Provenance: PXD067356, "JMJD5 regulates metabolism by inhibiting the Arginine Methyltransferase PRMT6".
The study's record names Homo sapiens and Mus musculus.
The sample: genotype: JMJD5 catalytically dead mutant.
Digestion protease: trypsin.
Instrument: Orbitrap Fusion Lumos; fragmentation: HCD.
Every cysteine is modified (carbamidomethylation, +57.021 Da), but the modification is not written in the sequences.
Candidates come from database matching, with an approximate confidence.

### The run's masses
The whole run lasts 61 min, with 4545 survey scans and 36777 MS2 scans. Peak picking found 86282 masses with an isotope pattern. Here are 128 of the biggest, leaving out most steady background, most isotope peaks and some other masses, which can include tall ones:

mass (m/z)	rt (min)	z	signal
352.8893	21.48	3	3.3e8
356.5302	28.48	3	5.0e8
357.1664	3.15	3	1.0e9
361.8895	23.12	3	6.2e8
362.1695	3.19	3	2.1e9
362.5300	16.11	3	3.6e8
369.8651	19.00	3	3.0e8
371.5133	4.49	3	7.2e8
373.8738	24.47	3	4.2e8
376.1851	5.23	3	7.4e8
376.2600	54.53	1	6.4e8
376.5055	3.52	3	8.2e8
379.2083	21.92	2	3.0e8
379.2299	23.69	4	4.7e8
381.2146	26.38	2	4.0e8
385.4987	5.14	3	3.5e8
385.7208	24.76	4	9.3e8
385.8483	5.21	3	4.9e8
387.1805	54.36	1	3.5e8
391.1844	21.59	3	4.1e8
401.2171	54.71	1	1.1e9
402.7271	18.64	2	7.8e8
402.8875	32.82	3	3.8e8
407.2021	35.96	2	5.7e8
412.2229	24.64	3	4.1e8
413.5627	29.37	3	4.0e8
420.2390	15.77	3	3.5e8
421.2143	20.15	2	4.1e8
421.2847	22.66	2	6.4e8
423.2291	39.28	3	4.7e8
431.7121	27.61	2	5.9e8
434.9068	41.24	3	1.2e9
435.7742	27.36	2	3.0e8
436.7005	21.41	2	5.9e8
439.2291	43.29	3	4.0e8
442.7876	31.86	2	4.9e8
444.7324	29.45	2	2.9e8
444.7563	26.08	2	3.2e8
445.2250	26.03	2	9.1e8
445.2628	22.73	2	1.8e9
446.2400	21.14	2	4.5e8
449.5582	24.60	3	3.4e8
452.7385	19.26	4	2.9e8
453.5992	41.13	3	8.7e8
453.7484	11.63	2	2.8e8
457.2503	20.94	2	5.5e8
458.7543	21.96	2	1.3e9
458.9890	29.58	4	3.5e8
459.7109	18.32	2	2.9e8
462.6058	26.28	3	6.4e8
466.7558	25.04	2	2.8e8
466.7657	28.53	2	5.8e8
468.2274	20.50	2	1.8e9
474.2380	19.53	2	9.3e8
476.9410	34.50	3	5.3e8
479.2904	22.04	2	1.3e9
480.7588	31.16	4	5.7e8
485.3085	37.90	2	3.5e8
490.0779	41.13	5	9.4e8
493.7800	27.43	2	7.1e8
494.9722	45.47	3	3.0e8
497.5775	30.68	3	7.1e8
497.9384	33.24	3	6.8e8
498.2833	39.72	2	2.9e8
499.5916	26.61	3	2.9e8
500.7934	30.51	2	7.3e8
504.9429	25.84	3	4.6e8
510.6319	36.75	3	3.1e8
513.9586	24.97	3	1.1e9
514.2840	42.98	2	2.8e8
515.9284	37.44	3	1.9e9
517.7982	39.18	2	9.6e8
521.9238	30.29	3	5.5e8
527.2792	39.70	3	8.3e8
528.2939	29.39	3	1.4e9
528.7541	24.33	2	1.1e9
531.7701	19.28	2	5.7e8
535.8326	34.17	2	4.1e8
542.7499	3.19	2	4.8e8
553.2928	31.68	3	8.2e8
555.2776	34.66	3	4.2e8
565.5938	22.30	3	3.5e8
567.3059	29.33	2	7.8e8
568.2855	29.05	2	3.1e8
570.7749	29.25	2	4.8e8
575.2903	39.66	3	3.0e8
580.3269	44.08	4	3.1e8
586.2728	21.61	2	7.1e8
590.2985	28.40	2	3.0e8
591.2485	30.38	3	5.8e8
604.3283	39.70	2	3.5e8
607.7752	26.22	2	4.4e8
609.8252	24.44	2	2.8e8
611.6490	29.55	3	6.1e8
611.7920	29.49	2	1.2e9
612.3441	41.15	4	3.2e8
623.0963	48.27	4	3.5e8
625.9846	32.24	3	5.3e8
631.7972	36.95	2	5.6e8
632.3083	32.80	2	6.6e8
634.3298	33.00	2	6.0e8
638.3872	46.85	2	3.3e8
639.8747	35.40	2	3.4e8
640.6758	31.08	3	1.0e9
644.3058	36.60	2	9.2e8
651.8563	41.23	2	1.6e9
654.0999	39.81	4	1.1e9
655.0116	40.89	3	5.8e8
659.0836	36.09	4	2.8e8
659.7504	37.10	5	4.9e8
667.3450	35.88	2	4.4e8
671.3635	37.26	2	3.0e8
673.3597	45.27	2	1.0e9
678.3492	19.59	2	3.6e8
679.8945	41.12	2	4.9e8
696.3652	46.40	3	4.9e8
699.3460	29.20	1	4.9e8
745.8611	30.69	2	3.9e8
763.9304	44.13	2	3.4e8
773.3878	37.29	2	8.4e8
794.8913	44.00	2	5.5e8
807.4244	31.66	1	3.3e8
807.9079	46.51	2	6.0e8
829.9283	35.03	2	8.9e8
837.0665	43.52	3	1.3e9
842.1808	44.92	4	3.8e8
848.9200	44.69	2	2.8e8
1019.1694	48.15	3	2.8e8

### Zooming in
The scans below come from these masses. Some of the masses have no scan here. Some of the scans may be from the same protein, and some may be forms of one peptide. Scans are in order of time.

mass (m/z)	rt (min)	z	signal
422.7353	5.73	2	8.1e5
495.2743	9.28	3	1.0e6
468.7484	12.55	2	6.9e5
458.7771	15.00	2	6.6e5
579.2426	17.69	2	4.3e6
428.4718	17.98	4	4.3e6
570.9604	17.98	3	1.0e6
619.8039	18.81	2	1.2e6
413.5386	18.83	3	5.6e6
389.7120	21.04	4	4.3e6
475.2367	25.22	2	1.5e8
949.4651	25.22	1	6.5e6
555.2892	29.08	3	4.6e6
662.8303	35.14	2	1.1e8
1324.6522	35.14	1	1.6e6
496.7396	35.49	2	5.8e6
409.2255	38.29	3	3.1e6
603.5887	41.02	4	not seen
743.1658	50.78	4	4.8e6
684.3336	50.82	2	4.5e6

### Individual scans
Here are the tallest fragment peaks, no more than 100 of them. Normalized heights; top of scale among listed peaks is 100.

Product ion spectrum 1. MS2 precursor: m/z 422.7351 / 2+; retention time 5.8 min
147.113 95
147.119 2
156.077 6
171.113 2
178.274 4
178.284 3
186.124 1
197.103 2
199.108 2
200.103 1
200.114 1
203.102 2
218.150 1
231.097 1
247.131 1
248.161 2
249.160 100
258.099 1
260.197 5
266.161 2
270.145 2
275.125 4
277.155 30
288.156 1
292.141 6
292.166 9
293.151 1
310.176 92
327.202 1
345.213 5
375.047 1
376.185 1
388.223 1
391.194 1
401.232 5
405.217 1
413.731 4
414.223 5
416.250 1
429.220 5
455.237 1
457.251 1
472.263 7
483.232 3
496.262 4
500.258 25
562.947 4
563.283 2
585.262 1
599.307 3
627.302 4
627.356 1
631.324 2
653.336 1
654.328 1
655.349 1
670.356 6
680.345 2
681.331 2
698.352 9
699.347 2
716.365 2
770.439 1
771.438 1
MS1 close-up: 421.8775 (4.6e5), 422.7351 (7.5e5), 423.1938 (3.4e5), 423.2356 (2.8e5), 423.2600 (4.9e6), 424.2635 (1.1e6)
ID: [Carbamyl]-RTQAPTK
Est. probability: 80%
Source protein: Large ribosomal subunit protein eL29 (RPL29, P47914), if the peptide is right
Ion assignments:
m/z 147.113: y(1)
m/z 200.114: b(1)
m/z 248.161: y(2)
m/z 270.145: int(APT)
m/z 327.202: y(3)-H2O
m/z 345.213: y(3)
m/z 413.731: p-H2O²⁺
m/z 414.223: p-NH3²⁺
m/z 416.250: y(4)
m/z 429.220: b(3)
m/z 472.263: a(4)
m/z 483.232: b(4)-NH3
m/z 500.258: b(4)
m/z 680.345: b(6)-H2O
m/z 681.331: b(6)-NH3
m/z 698.352: b(6)

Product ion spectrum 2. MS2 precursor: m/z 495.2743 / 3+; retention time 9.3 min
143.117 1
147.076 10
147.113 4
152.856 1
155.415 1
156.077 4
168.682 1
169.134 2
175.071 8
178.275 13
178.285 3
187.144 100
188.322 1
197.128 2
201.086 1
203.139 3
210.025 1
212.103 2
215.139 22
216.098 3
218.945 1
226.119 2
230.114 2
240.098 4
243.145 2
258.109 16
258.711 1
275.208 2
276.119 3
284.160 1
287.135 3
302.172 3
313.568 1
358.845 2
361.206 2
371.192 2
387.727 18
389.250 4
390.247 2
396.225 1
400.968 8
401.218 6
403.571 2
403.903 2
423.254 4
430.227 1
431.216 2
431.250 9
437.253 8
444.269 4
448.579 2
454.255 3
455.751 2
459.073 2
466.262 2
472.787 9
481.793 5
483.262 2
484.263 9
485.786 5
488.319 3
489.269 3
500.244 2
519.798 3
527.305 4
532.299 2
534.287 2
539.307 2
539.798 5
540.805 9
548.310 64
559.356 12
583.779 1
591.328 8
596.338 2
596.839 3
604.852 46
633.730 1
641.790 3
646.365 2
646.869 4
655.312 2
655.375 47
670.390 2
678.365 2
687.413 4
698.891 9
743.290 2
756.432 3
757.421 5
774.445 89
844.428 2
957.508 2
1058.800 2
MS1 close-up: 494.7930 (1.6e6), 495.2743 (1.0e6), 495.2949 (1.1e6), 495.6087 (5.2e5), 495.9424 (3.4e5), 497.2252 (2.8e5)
ID: SSTLGGRGQLHSRK
Est. probability: 99%
Source protein: Prickle-like protein 2 (PRICKLE2, Q7Z3G6)
Ion assignments:
m/z 147.076: a(2)
m/z 147.113: y(1)
m/z 175.071: b(2)
m/z 258.109: b(3)-H2O
m/z 276.119: b(3)
m/z 371.192: b(4)-H2O
m/z 390.247: y(3)
m/z 403.571: y(11)³⁺
m/z 403.903: y(11)³⁺ iso1
m/z 437.253: y(12)³⁺
m/z 466.262: y(13)³⁺
m/z 489.269: p-H2O³⁺
m/z 519.798: y(9)²⁺
m/z 527.305: y(4)
m/z 539.307: y(10)-H2O²⁺
m/z 539.798: y(10)-NH3²⁺
m/z 548.310: y(10)²⁺
m/z 596.338: y(11)-NH3²⁺
m/z 604.852: y(11)²⁺
m/z 646.365: y(12)-H2O²⁺
m/z 646.869: y(12)-H2O²⁺ iso1
m/z 655.375: y(12)²⁺
m/z 698.891: y(13)²⁺
m/z 844.428: b(9)
m/z 957.508: b(10)
Probably co-isolated: TISQAVNKK/2 at m/z 494.79, with b(2) 215.139, y(2) 275.208, b(3) 302.172, y(3) 389.250, b(4) 430.227, y(4) 488.319, y(5) 559.356, y(6) 687.413, y(7) 774.445

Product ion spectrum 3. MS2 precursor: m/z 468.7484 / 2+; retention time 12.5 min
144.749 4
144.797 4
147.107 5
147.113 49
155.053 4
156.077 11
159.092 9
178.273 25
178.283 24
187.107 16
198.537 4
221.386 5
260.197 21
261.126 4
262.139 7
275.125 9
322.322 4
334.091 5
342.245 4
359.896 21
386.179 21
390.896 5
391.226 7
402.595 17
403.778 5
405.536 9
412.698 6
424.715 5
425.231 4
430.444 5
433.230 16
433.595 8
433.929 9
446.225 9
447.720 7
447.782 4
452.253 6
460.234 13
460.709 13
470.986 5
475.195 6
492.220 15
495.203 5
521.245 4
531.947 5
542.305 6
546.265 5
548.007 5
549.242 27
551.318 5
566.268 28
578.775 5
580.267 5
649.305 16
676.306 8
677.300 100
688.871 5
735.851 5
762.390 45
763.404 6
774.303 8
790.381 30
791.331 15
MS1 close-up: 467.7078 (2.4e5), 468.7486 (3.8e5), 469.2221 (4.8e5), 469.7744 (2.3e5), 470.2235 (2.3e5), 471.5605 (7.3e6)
ID: RDNYQIK
Est. probability: 55%
Source protein: Protocadherin Fat 1 (FAT1, Q14517), if the peptide is right
Ion assignments:
m/z 147.113: y(1)
m/z 260.197: y(2)
m/z 275.125: b(4)²⁺
m/z 386.179: b(3)
m/z 460.234: p-NH3²⁺
m/z 521.245: a(4)
m/z 549.242: b(4)
m/z 551.318: y(4)
m/z 649.305: a(5)
m/z 677.300: b(5)
m/z 762.390: a(6)
m/z 790.381: b(6)

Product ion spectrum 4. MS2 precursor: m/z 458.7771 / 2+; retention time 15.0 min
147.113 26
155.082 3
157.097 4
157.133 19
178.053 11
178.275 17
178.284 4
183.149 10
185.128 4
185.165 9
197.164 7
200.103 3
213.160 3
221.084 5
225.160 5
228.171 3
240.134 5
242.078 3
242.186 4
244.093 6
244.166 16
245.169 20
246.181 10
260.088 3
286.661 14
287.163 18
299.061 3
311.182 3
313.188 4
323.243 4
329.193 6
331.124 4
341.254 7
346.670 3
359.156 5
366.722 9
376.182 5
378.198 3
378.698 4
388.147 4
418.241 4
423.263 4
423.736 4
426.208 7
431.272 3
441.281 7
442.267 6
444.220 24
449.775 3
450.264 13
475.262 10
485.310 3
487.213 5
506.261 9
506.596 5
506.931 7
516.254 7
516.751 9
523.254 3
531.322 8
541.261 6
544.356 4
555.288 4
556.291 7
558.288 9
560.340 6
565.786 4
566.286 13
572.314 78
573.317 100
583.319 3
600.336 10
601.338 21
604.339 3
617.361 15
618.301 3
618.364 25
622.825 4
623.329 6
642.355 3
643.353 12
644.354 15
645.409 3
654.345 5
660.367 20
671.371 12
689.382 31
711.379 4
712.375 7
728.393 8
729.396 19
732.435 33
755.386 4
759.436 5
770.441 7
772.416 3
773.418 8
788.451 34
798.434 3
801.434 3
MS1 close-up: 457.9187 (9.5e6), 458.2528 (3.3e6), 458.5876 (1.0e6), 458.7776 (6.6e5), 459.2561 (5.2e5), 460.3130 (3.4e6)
ID: KVENSIVK
Est. probability: 99%
Source protein: Transcriptional activator GLI3 (GLI3, P10071)
Ion assignments:
m/z 147.113: y(1)
m/z 228.171: b(2)
m/z 246.181: y(2)
m/z 449.775: p-H2O²⁺
m/z 450.264: p-NH3²⁺
m/z 541.261: b(5)-NH3
m/z 558.288: b(5)
m/z 560.340: y(5)
m/z 654.345: b(6)-NH3
m/z 671.371: b(6)
m/z 689.382: y(6)
m/z 770.441: b(7)
m/z 788.451: y(7)
Probably co-isolated: KLVGSDQAPGRDK/3 at m/z 457.58, with b(2) 242.186, b(3) 341.254, y(3) 418.241, y(4) 475.262, b(5) 485.310, y(5) 572.314, b(6) 600.336, y(6) 643.353, b(7) 728.393

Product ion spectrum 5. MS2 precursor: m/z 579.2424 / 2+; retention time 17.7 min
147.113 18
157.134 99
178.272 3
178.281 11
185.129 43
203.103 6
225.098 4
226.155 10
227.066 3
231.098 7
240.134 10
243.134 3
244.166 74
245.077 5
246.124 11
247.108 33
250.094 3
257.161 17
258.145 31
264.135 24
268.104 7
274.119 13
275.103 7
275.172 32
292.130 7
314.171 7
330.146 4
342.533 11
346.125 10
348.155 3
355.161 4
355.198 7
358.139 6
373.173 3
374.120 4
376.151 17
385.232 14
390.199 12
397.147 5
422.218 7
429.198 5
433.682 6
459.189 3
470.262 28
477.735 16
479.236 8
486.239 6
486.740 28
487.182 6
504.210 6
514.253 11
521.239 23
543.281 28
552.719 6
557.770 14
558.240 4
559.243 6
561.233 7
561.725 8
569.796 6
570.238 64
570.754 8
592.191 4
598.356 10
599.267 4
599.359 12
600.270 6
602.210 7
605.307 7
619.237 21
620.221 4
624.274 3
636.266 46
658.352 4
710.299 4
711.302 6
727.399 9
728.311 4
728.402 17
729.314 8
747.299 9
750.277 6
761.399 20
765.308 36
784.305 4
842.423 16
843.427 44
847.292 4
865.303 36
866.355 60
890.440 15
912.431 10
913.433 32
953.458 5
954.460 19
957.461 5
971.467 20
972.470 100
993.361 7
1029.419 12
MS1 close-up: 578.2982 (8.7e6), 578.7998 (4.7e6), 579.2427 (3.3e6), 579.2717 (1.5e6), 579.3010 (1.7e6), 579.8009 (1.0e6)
ID: QYTEDMDQK
Est. probability: 99%
Source protein: GATOR2 complex protein MIOS (MIOS, Q9NXC5)
Ion assignments:
m/z 147.113: y(1)
m/z 257.161: y(2)-H2O
m/z 258.145: y(2)-NH3
m/z 264.135: a(2)
m/z 274.119: b(2)-H2O
m/z 275.103: b(2)-NH3
m/z 275.172: y(2)
m/z 292.130: b(2)
m/z 346.125: int(TED)
m/z 373.173: y(3)-NH3
m/z 376.151: b(3)-NH3
m/z 390.199: y(3)
m/z 433.682: y(7)²⁺
m/z 504.210: b(4)-H2O
m/z 521.239: y(4)
m/z 570.238: p-H2O²⁺
m/z 619.237: b(5)-H2O
m/z 620.221: b(5)-NH3
m/z 636.266: y(5)
m/z 747.299: y(6)-H2O
m/z 750.277: b(6)-H2O
m/z 765.308: y(6)
m/z 865.303: b(7)-H2O
m/z 866.355: y(7)
m/z 993.361: b(8)-H2O
m/z 1029.419: y(8)

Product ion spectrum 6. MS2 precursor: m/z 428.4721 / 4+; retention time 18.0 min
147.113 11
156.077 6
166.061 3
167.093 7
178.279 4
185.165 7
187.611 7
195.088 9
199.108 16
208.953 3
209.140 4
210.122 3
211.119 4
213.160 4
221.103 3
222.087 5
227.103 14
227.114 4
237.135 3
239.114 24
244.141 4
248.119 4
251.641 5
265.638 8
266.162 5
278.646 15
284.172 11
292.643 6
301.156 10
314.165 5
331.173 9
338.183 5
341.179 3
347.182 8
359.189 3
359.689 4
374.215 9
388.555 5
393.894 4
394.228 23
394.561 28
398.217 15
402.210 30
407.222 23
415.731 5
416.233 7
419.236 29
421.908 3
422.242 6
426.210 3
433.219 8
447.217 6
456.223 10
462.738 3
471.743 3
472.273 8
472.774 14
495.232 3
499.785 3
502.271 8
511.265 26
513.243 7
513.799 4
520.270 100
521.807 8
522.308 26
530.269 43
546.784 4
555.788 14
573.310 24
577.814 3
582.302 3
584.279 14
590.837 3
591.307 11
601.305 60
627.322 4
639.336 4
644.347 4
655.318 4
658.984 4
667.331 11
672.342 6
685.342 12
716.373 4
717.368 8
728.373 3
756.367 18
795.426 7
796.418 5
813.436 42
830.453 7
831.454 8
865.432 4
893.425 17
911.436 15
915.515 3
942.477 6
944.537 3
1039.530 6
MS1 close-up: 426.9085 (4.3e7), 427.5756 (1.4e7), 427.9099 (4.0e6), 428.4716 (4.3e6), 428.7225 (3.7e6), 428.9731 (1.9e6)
ID: SRSAQAAPEPRFEHK
Est. probability: 99%
Source protein: WASH complex subunit 2A (WASHC2A, Q641Q2) (or a close relative)
Ion assignments:
m/z 147.113: y(1)
m/z 199.108: int(PE-CO)
m/z 227.103: int(PE)
m/z 227.114: b(2)-NH3
m/z 244.141: b(2)
m/z 265.638: b(5)²⁺
m/z 266.162: y(2)-H2O
m/z 284.172: y(2)
m/z 292.643: b(6)-NH3²⁺
m/z 301.156: b(6)²⁺
m/z 331.173: b(3)
m/z 347.182: y(8)³⁺
m/z 374.215: a(4)
m/z 398.217: y(6)-H2O²⁺
m/z 402.210: b(4)
m/z 407.222: y(6)²⁺
m/z 433.219: int(RFE)
m/z 462.738: y(7)-H2O²⁺
m/z 471.743: y(7)²⁺
m/z 502.271: a(5)
m/z 511.265: y(8)-H2O²⁺
m/z 513.243: b(5)-NH3
m/z 520.270: y(8)²⁺
m/z 530.269: b(5)
m/z 546.784: y(9)-H2O²⁺
m/z 555.788: y(9)²⁺
m/z 573.310: a(6)
m/z 582.302: y(10)-H2O²⁺
m/z 584.279: b(6)-NH3
m/z 591.307: y(10)²⁺
m/z 601.305: b(6)
m/z 627.322: int(PEPRF)
m/z 644.347: a(7)
m/z 655.318: b(7)-NH3
m/z 667.331: int(PRFEH)
m/z 672.342: b(7)
m/z 756.367: int(PEPRFE)
m/z 795.426: y(6)-H2O
m/z 813.436: y(6)
m/z 942.477: y(7)
m/z 1039.530: y(8)

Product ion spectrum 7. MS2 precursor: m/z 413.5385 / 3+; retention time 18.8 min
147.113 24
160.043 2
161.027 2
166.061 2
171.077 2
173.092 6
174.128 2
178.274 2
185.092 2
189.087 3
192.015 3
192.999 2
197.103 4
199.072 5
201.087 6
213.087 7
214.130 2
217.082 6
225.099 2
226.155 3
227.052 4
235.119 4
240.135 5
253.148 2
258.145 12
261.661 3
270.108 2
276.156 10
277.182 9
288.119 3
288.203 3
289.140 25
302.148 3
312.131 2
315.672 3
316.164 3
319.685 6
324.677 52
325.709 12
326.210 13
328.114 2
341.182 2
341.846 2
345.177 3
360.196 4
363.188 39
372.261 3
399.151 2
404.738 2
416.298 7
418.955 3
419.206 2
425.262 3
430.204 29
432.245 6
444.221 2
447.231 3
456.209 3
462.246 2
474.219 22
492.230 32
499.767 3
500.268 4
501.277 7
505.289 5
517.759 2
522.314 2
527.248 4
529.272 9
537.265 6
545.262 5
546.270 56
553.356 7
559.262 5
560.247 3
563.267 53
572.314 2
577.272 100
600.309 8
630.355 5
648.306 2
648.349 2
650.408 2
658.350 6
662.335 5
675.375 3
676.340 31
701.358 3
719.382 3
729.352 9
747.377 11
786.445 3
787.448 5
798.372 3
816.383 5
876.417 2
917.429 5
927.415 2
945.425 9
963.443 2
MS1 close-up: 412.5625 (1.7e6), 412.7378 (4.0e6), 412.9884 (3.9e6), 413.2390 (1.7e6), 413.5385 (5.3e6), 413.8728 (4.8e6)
ID: FGRTDVAESEK
Est. probability: 99%
Source protein: WASH complex subunit 2A (WASHC2A, Q641Q2) (or a close relative)
Ion assignments:
m/z 147.113: y(1)
m/z 173.092: y(3)-H2O²⁺
m/z 189.087: int(TD-CO)
m/z 199.072: int(TD-H2O)
m/z 201.087: int(AE)
m/z 217.082: int(TD)
m/z 258.145: y(2)-H2O
m/z 270.108: int(AES-H2O)
m/z 276.156: y(2)
m/z 288.119: int(AES)
m/z 289.140: b(5)²⁺
m/z 345.177: y(3)-H2O
m/z 363.188: y(3)
m/z 430.204: b(8)-NH3²⁺
m/z 462.246: b(4)
m/z 474.219: y(4)-H2O
m/z 492.230: y(4)
m/z 517.759: y(9)²⁺
m/z 537.265: y(10)-H2O²⁺
m/z 546.270: y(10)²⁺
m/z 559.262: b(5)-H2O
m/z 560.247: b(5)-NH3
m/z 563.267: y(5)
m/z 577.272: b(5)
m/z 648.349: a(6)
m/z 662.335: y(6)
m/z 676.340: b(6)
m/z 719.382: a(7)
m/z 747.377: b(7)
m/z 876.417: b(8)
Probably co-isolated: GRTETLKPDPHLRK/4 at m/z 412.74, with b(2) 214.130, y(3) 416.298, b(4) 444.221, y(4) 553.356, y(5) 650.408, b(6) 658.350, b(7) 786.445

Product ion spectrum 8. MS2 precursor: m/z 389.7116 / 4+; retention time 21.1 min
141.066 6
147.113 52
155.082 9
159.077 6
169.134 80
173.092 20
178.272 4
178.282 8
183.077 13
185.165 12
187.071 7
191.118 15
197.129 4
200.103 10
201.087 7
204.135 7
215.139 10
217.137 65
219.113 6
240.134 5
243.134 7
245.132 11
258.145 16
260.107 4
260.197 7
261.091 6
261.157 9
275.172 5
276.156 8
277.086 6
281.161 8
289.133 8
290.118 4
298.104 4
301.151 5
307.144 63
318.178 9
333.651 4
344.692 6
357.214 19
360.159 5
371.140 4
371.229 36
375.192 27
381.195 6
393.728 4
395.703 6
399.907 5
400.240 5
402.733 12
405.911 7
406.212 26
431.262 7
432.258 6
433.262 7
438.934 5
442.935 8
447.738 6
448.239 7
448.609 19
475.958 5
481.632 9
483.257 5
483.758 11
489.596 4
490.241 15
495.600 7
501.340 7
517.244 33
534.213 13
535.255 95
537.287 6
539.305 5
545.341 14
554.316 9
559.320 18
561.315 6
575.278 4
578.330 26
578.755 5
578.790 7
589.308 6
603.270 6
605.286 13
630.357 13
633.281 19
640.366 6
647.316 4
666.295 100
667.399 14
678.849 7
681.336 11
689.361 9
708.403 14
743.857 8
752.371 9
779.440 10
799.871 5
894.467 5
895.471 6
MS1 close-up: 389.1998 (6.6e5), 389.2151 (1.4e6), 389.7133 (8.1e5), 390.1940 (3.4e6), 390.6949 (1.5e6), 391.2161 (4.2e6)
ID: AFRDVYHLNRHK
Est. probability: 90%
Source protein: Myc-associated zinc finger protein (MAZ, P56270) (or a close relative)
Ion assignments:
m/z 147.113: y(1)
m/z 191.118: a(2)
m/z 219.113: b(2)
m/z 402.733: y(6)²⁺
m/z 490.241: b(4)
m/z 495.600: y(11)³⁺
m/z 537.287: y(4)-NH3
m/z 554.316: y(4)
m/z 561.315: a(5)
m/z 589.308: b(5)
m/z 667.399: y(5)
m/z 752.371: b(6)

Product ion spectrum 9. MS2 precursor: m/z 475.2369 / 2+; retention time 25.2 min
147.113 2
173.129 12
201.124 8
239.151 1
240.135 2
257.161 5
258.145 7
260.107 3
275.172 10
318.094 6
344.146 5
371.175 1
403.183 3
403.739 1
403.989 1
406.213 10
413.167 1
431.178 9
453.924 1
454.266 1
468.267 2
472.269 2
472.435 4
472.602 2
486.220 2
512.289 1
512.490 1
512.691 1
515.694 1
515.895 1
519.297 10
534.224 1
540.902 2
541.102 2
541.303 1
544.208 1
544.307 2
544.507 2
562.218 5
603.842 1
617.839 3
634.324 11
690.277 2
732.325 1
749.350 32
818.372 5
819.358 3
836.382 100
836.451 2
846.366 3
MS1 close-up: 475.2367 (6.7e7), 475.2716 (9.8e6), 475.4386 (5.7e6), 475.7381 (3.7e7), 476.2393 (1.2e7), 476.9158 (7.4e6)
ID: ISDDLMQK
Est. probability: 99%
Source protein: 26S proteasome non-ATPase regulatory subunit 3 (PSMD3, O43242)
Ion assignments:
m/z 147.113: y(1)
m/z 173.129: a(2)
m/z 201.124: b(2)
m/z 257.161: y(2)-H2O
m/z 258.145: y(2)-NH3
m/z 260.107: int(MQ)
m/z 275.172: y(2)
m/z 318.094: int(SDD)
m/z 344.146: int(DDL)
m/z 403.183: a(4)
m/z 406.213: y(3)
m/z 413.167: b(4)-H2O
m/z 431.178: b(4)
m/z 519.297: y(4)
m/z 634.324: y(5)
m/z 732.325: y(6)-NH3
m/z 749.350: y(6)
m/z 818.372: y(7)-H2O
m/z 819.358: y(7)-NH3
m/z 836.382: y(7)

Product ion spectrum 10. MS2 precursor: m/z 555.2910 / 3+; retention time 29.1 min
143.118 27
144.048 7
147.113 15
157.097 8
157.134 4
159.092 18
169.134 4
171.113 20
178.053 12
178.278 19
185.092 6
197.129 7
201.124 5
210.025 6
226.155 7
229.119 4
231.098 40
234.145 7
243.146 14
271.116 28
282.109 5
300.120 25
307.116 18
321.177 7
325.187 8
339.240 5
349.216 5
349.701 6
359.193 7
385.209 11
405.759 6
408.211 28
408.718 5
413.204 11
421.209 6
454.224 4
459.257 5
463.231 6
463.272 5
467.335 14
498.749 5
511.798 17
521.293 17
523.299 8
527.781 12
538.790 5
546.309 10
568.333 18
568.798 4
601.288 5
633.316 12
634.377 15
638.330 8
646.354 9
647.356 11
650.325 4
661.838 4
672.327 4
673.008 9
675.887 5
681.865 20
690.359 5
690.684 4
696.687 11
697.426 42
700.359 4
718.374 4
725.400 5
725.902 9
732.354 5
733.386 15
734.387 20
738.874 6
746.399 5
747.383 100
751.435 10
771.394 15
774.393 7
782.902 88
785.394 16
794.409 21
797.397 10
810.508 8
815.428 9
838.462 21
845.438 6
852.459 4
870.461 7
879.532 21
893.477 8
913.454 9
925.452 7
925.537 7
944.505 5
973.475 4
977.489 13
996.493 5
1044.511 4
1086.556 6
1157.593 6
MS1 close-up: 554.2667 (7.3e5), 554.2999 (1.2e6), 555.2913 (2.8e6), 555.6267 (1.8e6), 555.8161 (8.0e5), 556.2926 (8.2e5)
ID: VAMNRAQVCLISSSK
Est. probability: 99%
Source protein: General transcription factor 3C polypeptide 3 (GTF3C3, Q9Y5Q9)
Ion assignments:
m/z 143.118: a(2)
m/z 147.113: y(1)
m/z 171.113: b(2)
m/z 234.145: y(2)
m/z 321.177: y(3)
m/z 408.211: y(4)
m/z 521.293: y(5)
m/z 634.377: y(6)
m/z 681.865: y(12)²⁺
m/z 738.874: y(13)-NH3²⁺
m/z 747.383: y(13)²⁺
m/z 771.394: b(7)
m/z 774.393: y(14)-NH3²⁺
m/z 782.902: y(14)²⁺
m/z 794.409: y(7)
m/z 852.459: b(8)-H2O
m/z 870.461: b(8)
m/z 893.477: y(8)

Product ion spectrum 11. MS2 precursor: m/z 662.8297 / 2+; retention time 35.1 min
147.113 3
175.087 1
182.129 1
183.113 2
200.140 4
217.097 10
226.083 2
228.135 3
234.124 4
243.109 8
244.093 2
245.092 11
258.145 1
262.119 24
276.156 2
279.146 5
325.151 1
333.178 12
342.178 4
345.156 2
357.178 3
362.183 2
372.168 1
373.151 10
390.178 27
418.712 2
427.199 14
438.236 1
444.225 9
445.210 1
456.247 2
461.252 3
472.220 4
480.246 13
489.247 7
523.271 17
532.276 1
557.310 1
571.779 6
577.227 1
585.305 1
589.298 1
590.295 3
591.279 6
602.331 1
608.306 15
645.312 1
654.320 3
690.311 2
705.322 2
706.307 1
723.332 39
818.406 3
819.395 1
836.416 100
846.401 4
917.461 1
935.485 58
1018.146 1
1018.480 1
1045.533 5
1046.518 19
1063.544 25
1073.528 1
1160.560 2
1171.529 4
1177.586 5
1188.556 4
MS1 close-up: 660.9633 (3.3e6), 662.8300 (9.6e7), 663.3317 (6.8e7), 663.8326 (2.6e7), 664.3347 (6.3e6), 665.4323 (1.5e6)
ID: FNQVLDQFGEK
Est. probability: 99%
Source protein: 26S proteasome non-ATPase regulatory subunit 3 (PSMD3, O43242)
Ion assignments:
m/z 147.113: y(1)
m/z 200.140: int(QV-CO)
m/z 228.135: int(QV)
m/z 234.124: a(2)
m/z 243.109: int(NQ)
m/z 244.093: int(DQ)
m/z 245.092: b(2)-NH3
m/z 258.145: y(2)-H2O
m/z 262.119: b(2)
m/z 276.156: y(2)
m/z 333.178: y(3)
m/z 342.178: int(NQV)
m/z 357.178: int(LDQ)
m/z 362.183: a(3)
m/z 372.168: b(3)-H2O
m/z 373.151: b(3)-NH3
m/z 390.178: b(3)
m/z 418.712: y(7)²⁺
m/z 456.247: int(QVLD)
m/z 461.252: a(4)
m/z 472.220: b(4)-NH3
m/z 480.246: y(4)
m/z 489.247: b(4)
m/z 523.271: y(9)-H2O²⁺
m/z 532.276: y(9)²⁺
m/z 585.305: b(5)-NH3
m/z 589.298: y(10)²⁺
m/z 590.295: y(5)-H2O
m/z 591.279: y(5)-NH3
m/z 602.331: b(5)
m/z 608.306: y(5)
m/z 654.320: p-NH3²⁺
m/z 705.322: y(6)-H2O
m/z 706.307: y(6)-NH3
m/z 723.332: y(6)
m/z 818.406: y(7)-H2O
m/z 819.395: y(7)-NH3
m/z 836.416: y(7)
m/z 935.485: y(8)
m/z 1045.533: y(9)-H2O
m/z 1046.518: y(9)-NH3
m/z 1063.544: y(9)
m/z 1177.586: y(10)

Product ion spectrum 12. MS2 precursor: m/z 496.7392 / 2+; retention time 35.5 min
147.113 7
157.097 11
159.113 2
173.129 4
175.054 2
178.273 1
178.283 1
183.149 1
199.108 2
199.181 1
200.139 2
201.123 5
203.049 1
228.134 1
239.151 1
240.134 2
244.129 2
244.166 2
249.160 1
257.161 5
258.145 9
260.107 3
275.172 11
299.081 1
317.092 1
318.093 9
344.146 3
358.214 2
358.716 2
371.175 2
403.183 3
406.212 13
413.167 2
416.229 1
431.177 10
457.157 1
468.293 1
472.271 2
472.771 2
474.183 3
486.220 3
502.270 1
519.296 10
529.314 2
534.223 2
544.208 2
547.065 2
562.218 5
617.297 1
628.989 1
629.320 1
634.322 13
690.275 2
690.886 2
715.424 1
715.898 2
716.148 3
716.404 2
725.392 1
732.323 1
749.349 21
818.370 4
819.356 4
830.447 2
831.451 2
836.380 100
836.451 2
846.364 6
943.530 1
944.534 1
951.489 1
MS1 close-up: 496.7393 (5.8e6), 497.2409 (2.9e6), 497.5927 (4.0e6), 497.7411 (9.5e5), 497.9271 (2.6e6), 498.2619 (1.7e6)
Relative to scan 9, the neutral mass is about 43.00 Da heavier. Shared peaks include that scan's y(1), y(2), y(3), y(4), y(5), y(6) and y(7). Moved by the same mass: that scan's b(2) to 244.129, b(4) to 474.183.
ID: [Carbamyl]-ISDDLMQK
Est. probability: 80%
Source protein: 26S proteasome non-ATPase regulatory subunit 3 (PSMD3, O43242), if the peptide is right
Ion assignments:
m/z 147.113: y(1)
m/z 157.097: b(1)
m/z 244.129: b(2)
m/z 257.161: y(2)-H2O
m/z 258.145: y(2)-NH3
m/z 260.107: int(MQ)
m/z 275.172: y(2)
m/z 318.093: int(SDD)
m/z 344.146: int(DDL)
m/z 406.212: y(3)
m/z 431.177: int(SDDL)
m/z 474.183: b(4)
m/z 502.270: y(4)-NH3
m/z 519.296: y(4)
m/z 617.297: y(5)-NH3
m/z 634.322: y(5)
m/z 732.323: y(6)-NH3
m/z 749.349: y(6)
m/z 818.370: y(7)-H2O
m/z 819.356: y(7)-NH3
m/z 836.380: y(7)
m/z 846.364: b(7)

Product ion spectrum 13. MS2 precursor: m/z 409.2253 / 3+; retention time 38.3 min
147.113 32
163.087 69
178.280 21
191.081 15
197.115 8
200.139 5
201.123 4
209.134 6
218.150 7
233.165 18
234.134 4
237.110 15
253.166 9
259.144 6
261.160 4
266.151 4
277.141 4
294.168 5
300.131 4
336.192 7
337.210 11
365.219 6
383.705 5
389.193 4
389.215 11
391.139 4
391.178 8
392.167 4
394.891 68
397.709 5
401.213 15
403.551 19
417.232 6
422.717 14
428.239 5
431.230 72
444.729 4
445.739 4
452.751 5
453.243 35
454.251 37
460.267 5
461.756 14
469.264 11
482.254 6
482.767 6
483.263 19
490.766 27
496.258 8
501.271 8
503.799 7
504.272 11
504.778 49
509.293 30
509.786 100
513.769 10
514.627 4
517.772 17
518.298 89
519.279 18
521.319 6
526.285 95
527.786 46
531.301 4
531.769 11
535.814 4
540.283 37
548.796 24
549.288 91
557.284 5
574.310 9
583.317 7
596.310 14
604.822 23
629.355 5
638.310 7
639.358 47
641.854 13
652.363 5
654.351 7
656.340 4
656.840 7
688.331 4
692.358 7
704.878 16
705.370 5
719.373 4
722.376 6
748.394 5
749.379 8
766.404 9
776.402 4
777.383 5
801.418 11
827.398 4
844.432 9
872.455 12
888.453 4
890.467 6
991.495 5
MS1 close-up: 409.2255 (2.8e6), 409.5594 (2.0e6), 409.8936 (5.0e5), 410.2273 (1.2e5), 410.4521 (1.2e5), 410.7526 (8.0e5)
ID: [Carbamyl]-FLRNMRFAK
Est. probability: 90%
Source protein: Large ribosomal subunit protein eL29 (RPL29, P47914)
Ion assignments:
m/z 147.113: y(1)
m/z 163.087: a(1)
m/z 191.081: b(1)
m/z 200.139: y(2)-H2O
m/z 201.123: y(2)-NH3
m/z 218.150: y(2)
m/z 261.160: y(4)²⁺
m/z 365.219: y(3)
m/z 383.705: y(6)²⁺
m/z 403.551: p-NH3³⁺
m/z 422.717: b(6)-NH3²⁺
m/z 431.230: b(6)²⁺
m/z 453.243: y(7)-NH3²⁺
m/z 460.267: b(3)
m/z 461.756: y(7)²⁺
m/z 509.786: y(8)-NH3²⁺
m/z 518.298: y(8)²⁺
m/z 521.319: y(4)
m/z 531.769: b(8)-NH3²⁺
m/z 540.283: b(8)²⁺
m/z 557.284: b(4)-NH3
m/z 574.310: b(4)
m/z 652.363: y(5)
m/z 688.331: b(5)-NH3
m/z 749.379: y(6)-NH3
m/z 766.404: y(6)
m/z 844.432: b(6)-NH3
m/z 991.495: b(7)-NH3

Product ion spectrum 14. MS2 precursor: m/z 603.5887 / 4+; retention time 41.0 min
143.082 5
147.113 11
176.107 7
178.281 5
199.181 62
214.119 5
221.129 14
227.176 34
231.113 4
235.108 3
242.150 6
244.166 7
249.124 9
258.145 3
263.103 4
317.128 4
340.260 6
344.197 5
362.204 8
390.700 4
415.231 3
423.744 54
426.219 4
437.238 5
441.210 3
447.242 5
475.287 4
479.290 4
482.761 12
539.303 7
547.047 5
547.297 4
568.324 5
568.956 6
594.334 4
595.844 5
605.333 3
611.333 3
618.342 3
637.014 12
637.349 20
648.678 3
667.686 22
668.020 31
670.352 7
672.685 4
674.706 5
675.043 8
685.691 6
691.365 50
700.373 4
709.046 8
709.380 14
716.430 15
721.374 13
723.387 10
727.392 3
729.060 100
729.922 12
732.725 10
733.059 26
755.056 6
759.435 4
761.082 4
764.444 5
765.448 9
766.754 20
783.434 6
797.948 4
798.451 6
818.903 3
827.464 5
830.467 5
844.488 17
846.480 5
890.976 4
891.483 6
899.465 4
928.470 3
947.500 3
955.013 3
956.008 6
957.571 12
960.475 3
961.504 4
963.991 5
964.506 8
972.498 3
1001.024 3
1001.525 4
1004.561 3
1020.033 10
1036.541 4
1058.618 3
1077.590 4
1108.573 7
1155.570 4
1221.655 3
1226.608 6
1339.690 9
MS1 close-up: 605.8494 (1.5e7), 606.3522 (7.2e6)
ID: LLLAGMHRNLAIFDLRNTSQK
Est. probability: 98%
Source protein: GATOR2 complex protein MIOS (MIOS, Q9NXC5)
Ion assignments:
m/z 147.113: y(1)
m/z 199.181: a(2)
m/z 227.176: b(2)
m/z 235.108: int(FD-CO)
m/z 242.150: int(LAG)
m/z 258.145: y(2)-NH3
m/z 263.103: int(FD)
m/z 340.260: b(3)
m/z 362.204: y(3)
m/z 415.231: y(7)-NH3²⁺
m/z 423.744: y(7)²⁺
m/z 547.047: y(19)⁴⁺
m/z 547.297: y(19)⁴⁺ iso1
m/z 595.844: b(11)²⁺
m/z 611.333: y(10)²⁺
m/z 648.678: y(16)³⁺
m/z 667.686: y(17)³⁺
m/z 668.020: y(17)³⁺ iso1
m/z 691.365: y(18)³⁺
m/z 729.060: y(19)³⁺
m/z 766.754: y(20)³⁺
m/z 783.434: b(14)²⁺
m/z 846.480: y(7)
m/z 961.504: y(8)
m/z 1001.024: y(17)²⁺
m/z 1001.525: y(17)²⁺ iso1
m/z 1036.541: y(18)²⁺
m/z 1108.573: y(9)
m/z 1221.655: y(10)

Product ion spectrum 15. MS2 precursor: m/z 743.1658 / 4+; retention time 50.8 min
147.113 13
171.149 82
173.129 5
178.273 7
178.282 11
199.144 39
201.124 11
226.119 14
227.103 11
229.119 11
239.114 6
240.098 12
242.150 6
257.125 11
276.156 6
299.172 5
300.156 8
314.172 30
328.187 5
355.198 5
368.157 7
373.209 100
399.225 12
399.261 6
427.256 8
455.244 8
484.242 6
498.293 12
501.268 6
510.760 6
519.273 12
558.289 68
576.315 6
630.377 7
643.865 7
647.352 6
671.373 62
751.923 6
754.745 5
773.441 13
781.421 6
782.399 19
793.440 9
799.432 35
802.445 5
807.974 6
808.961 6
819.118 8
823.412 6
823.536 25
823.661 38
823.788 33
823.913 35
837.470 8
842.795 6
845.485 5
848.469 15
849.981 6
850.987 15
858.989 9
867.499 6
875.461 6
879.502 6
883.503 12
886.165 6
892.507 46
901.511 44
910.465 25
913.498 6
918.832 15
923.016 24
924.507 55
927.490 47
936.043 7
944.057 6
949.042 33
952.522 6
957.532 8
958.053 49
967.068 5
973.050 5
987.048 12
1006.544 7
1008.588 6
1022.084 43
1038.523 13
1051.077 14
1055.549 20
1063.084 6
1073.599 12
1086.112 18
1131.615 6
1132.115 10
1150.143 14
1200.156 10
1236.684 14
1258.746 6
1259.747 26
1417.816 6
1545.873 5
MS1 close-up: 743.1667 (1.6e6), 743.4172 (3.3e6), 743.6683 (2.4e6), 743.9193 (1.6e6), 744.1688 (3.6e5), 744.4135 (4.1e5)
ID: VVDLAPLHLDARISLSTLQQQLGQPEK
Est. probability: 99%
Source protein: General transcription factor 3C polypeptide 3 (GTF3C3, Q9Y5Q9)
Ion assignments:
m/z 147.113: y(1)
m/z 171.149: a(2)
m/z 173.129: int(IS-CO)
m/z 199.144: b(2)
m/z 201.124: int(IS)
m/z 226.119: int(QP)
m/z 227.103: int(PE)
m/z 229.119: int(DL)
m/z 242.150: int(LQ)
m/z 257.125: int(QQ)
m/z 276.156: y(2)
m/z 299.172: int(QLG)
m/z 300.156: int(DLA)
m/z 314.172: b(3)
m/z 328.187: int(VDL)
m/z 355.198: y(3)-H2O
m/z 373.209: y(3)
m/z 399.225: int(VDLA)
m/z 399.261: a(4)
m/z 427.256: b(4)
m/z 455.244: y(8)-H2O²⁺
m/z 484.242: y(4)-NH3
m/z 498.293: b(5)
m/z 501.268: y(4)
m/z 519.273: y(9)-H2O²⁺
m/z 558.289: y(5)
m/z 576.315: int(PLHLD)
m/z 647.352: int(PLHLDA)
m/z 671.373: y(6)
m/z 754.745: y(20)³⁺
m/z 781.421: y(7)-H2O
m/z 782.399: y(7)-NH3
m/z 799.432: y(7)
m/z 845.485: b(8)
m/z 848.469: y(23)³⁺
m/z 850.987: b(16)²⁺
m/z 886.165: y(24)³⁺
m/z 892.507: b(17)-H2O²⁺
m/z 901.511: b(17)²⁺
m/z 910.465: y(8)-NH3
m/z 924.507: y(25)³⁺
m/z 927.490: y(8)
m/z 957.532: y(26)³⁺
m/z 958.053: b(18)²⁺
m/z 1006.544: y(18)²⁺
m/z 1022.084: b(19)²⁺
m/z 1038.523: y(9)-NH3
m/z 1055.549: y(9)
m/z 1063.084: y(19)²⁺
m/z 1073.599: b(10)
m/z 1086.112: b(20)²⁺
m/z 1131.615: y(20)²⁺
m/z 1132.115: y(20)²⁺ iso1
m/z 1150.143: b(21)²⁺
m/z 1236.684: y(22)²⁺

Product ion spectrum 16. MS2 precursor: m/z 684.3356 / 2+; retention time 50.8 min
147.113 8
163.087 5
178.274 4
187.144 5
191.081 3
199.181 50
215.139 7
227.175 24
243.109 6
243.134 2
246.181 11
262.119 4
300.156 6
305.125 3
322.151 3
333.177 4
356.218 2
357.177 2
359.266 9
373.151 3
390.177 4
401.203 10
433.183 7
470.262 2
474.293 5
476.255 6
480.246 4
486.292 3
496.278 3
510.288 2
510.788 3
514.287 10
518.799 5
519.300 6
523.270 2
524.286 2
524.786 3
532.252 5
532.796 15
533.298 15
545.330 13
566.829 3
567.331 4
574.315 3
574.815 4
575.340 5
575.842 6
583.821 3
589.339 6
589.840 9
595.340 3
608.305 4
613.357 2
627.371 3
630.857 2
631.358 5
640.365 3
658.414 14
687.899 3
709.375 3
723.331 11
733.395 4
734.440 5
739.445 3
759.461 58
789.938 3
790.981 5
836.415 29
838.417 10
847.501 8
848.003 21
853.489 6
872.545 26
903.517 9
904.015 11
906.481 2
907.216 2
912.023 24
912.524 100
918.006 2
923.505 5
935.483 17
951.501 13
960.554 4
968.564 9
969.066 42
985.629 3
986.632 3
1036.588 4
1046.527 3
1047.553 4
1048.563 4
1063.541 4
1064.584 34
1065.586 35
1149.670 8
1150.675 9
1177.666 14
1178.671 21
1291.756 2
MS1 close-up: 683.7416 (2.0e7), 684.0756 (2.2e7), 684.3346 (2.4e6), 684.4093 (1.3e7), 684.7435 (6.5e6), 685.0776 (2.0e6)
ID: [Carbamyl]-FNQVLDQFGEK
Est. probability: 40%
Source protein: 26S proteasome non-ATPase regulatory subunit 3 (PSMD3, O43242), if the peptide is right
Ion assignments:
m/z 147.113: y(1)
m/z 163.087: a(1)
m/z 191.081: b(1)
m/z 305.125: b(2)
m/z 333.177: y(3)
m/z 433.183: b(3)
m/z 480.246: y(4)
m/z 523.270: y(9)-H2O²⁺
m/z 532.252: b(4)
m/z 608.305: y(5)
m/z 723.331: y(6)
m/z 836.415: y(7)
m/z 935.483: y(8)
m/z 1063.541: y(9)

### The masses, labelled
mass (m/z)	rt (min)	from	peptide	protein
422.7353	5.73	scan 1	[Carbamyl]-RTQAPTK (uncertain)	RPL29, if the peptide is right
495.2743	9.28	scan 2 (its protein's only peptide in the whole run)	SSTLGGRGQLHSRK	PRICKLE2 (rests on one peptide)
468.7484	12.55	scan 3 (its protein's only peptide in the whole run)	RDNYQIK (uncertain)	FAT1, if the peptide is right (rests on one peptide)
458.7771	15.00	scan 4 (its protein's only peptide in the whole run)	KVENSIVK	GLI3 (rests on one peptide)
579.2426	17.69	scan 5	QYTEDMDQK	MIOS
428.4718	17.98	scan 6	SRSAQAAPEPRFEHK	WASHC2A (or a close relative)
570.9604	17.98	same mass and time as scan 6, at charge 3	SRSAQAAPEPRFEHK	WASHC2A (or a close relative)
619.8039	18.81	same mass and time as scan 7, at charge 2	FGRTDVAESEK	WASHC2A (or a close relative)
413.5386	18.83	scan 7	FGRTDVAESEK	WASHC2A (or a close relative)
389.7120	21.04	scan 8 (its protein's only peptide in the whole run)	AFRDVYHLNRHK	MAZ (or a close relative) (rests on one peptide)
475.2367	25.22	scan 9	ISDDLMQK	PSMD3
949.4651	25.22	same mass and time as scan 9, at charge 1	ISDDLMQK	PSMD3
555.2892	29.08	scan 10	VAMNRAQVCLISSSK	GTF3C3
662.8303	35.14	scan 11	FNQVLDQFGEK	PSMD3
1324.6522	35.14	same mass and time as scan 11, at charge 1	FNQVLDQFGEK	PSMD3
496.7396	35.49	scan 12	[Carbamyl]-ISDDLMQK (uncertain)	PSMD3, if the peptide is right
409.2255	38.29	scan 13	[Carbamyl]-FLRNMRFAK	RPL29
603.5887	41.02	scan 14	LLLAGMHRNLAIFDLRNTSQK	MIOS
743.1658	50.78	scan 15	VVDLAPLHLDARISLSTLQQQLGQPEK	GTF3C3
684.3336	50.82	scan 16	[Carbamyl]-FNQVLDQFGEK (only a guess)	PSMD3, if the peptide is right

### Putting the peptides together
- Scans 5 and 14: 2 peptides of GATOR2 complex protein MIOS (MIOS, Q9NXC5). These scans cover residues 199-219 and 435-443 of its 875 residues.
- Scans 6 and 7: 2 peptides of WASH complex subunit 2A (WASHC2A, Q641Q2). These scans cover residues 755-765 and 1312-1326 of its 1341 residues. Each could also come from a close relative.
- Scans 9 and 11: 2 peptides of 26S proteasome non-ATPase regulatory subunit 3 (PSMD3, O43242). These scans cover residues 187-194 and 375-385 of its 534 residues. Scans 12 and 16 may belong here too.
- Scans 10 and 15: 2 peptides of General transcription factor 3C polypeptide 3 (GTF3C3, Q9Y5Q9). These scans cover residues 482-508 and 566-580 of its 886 residues.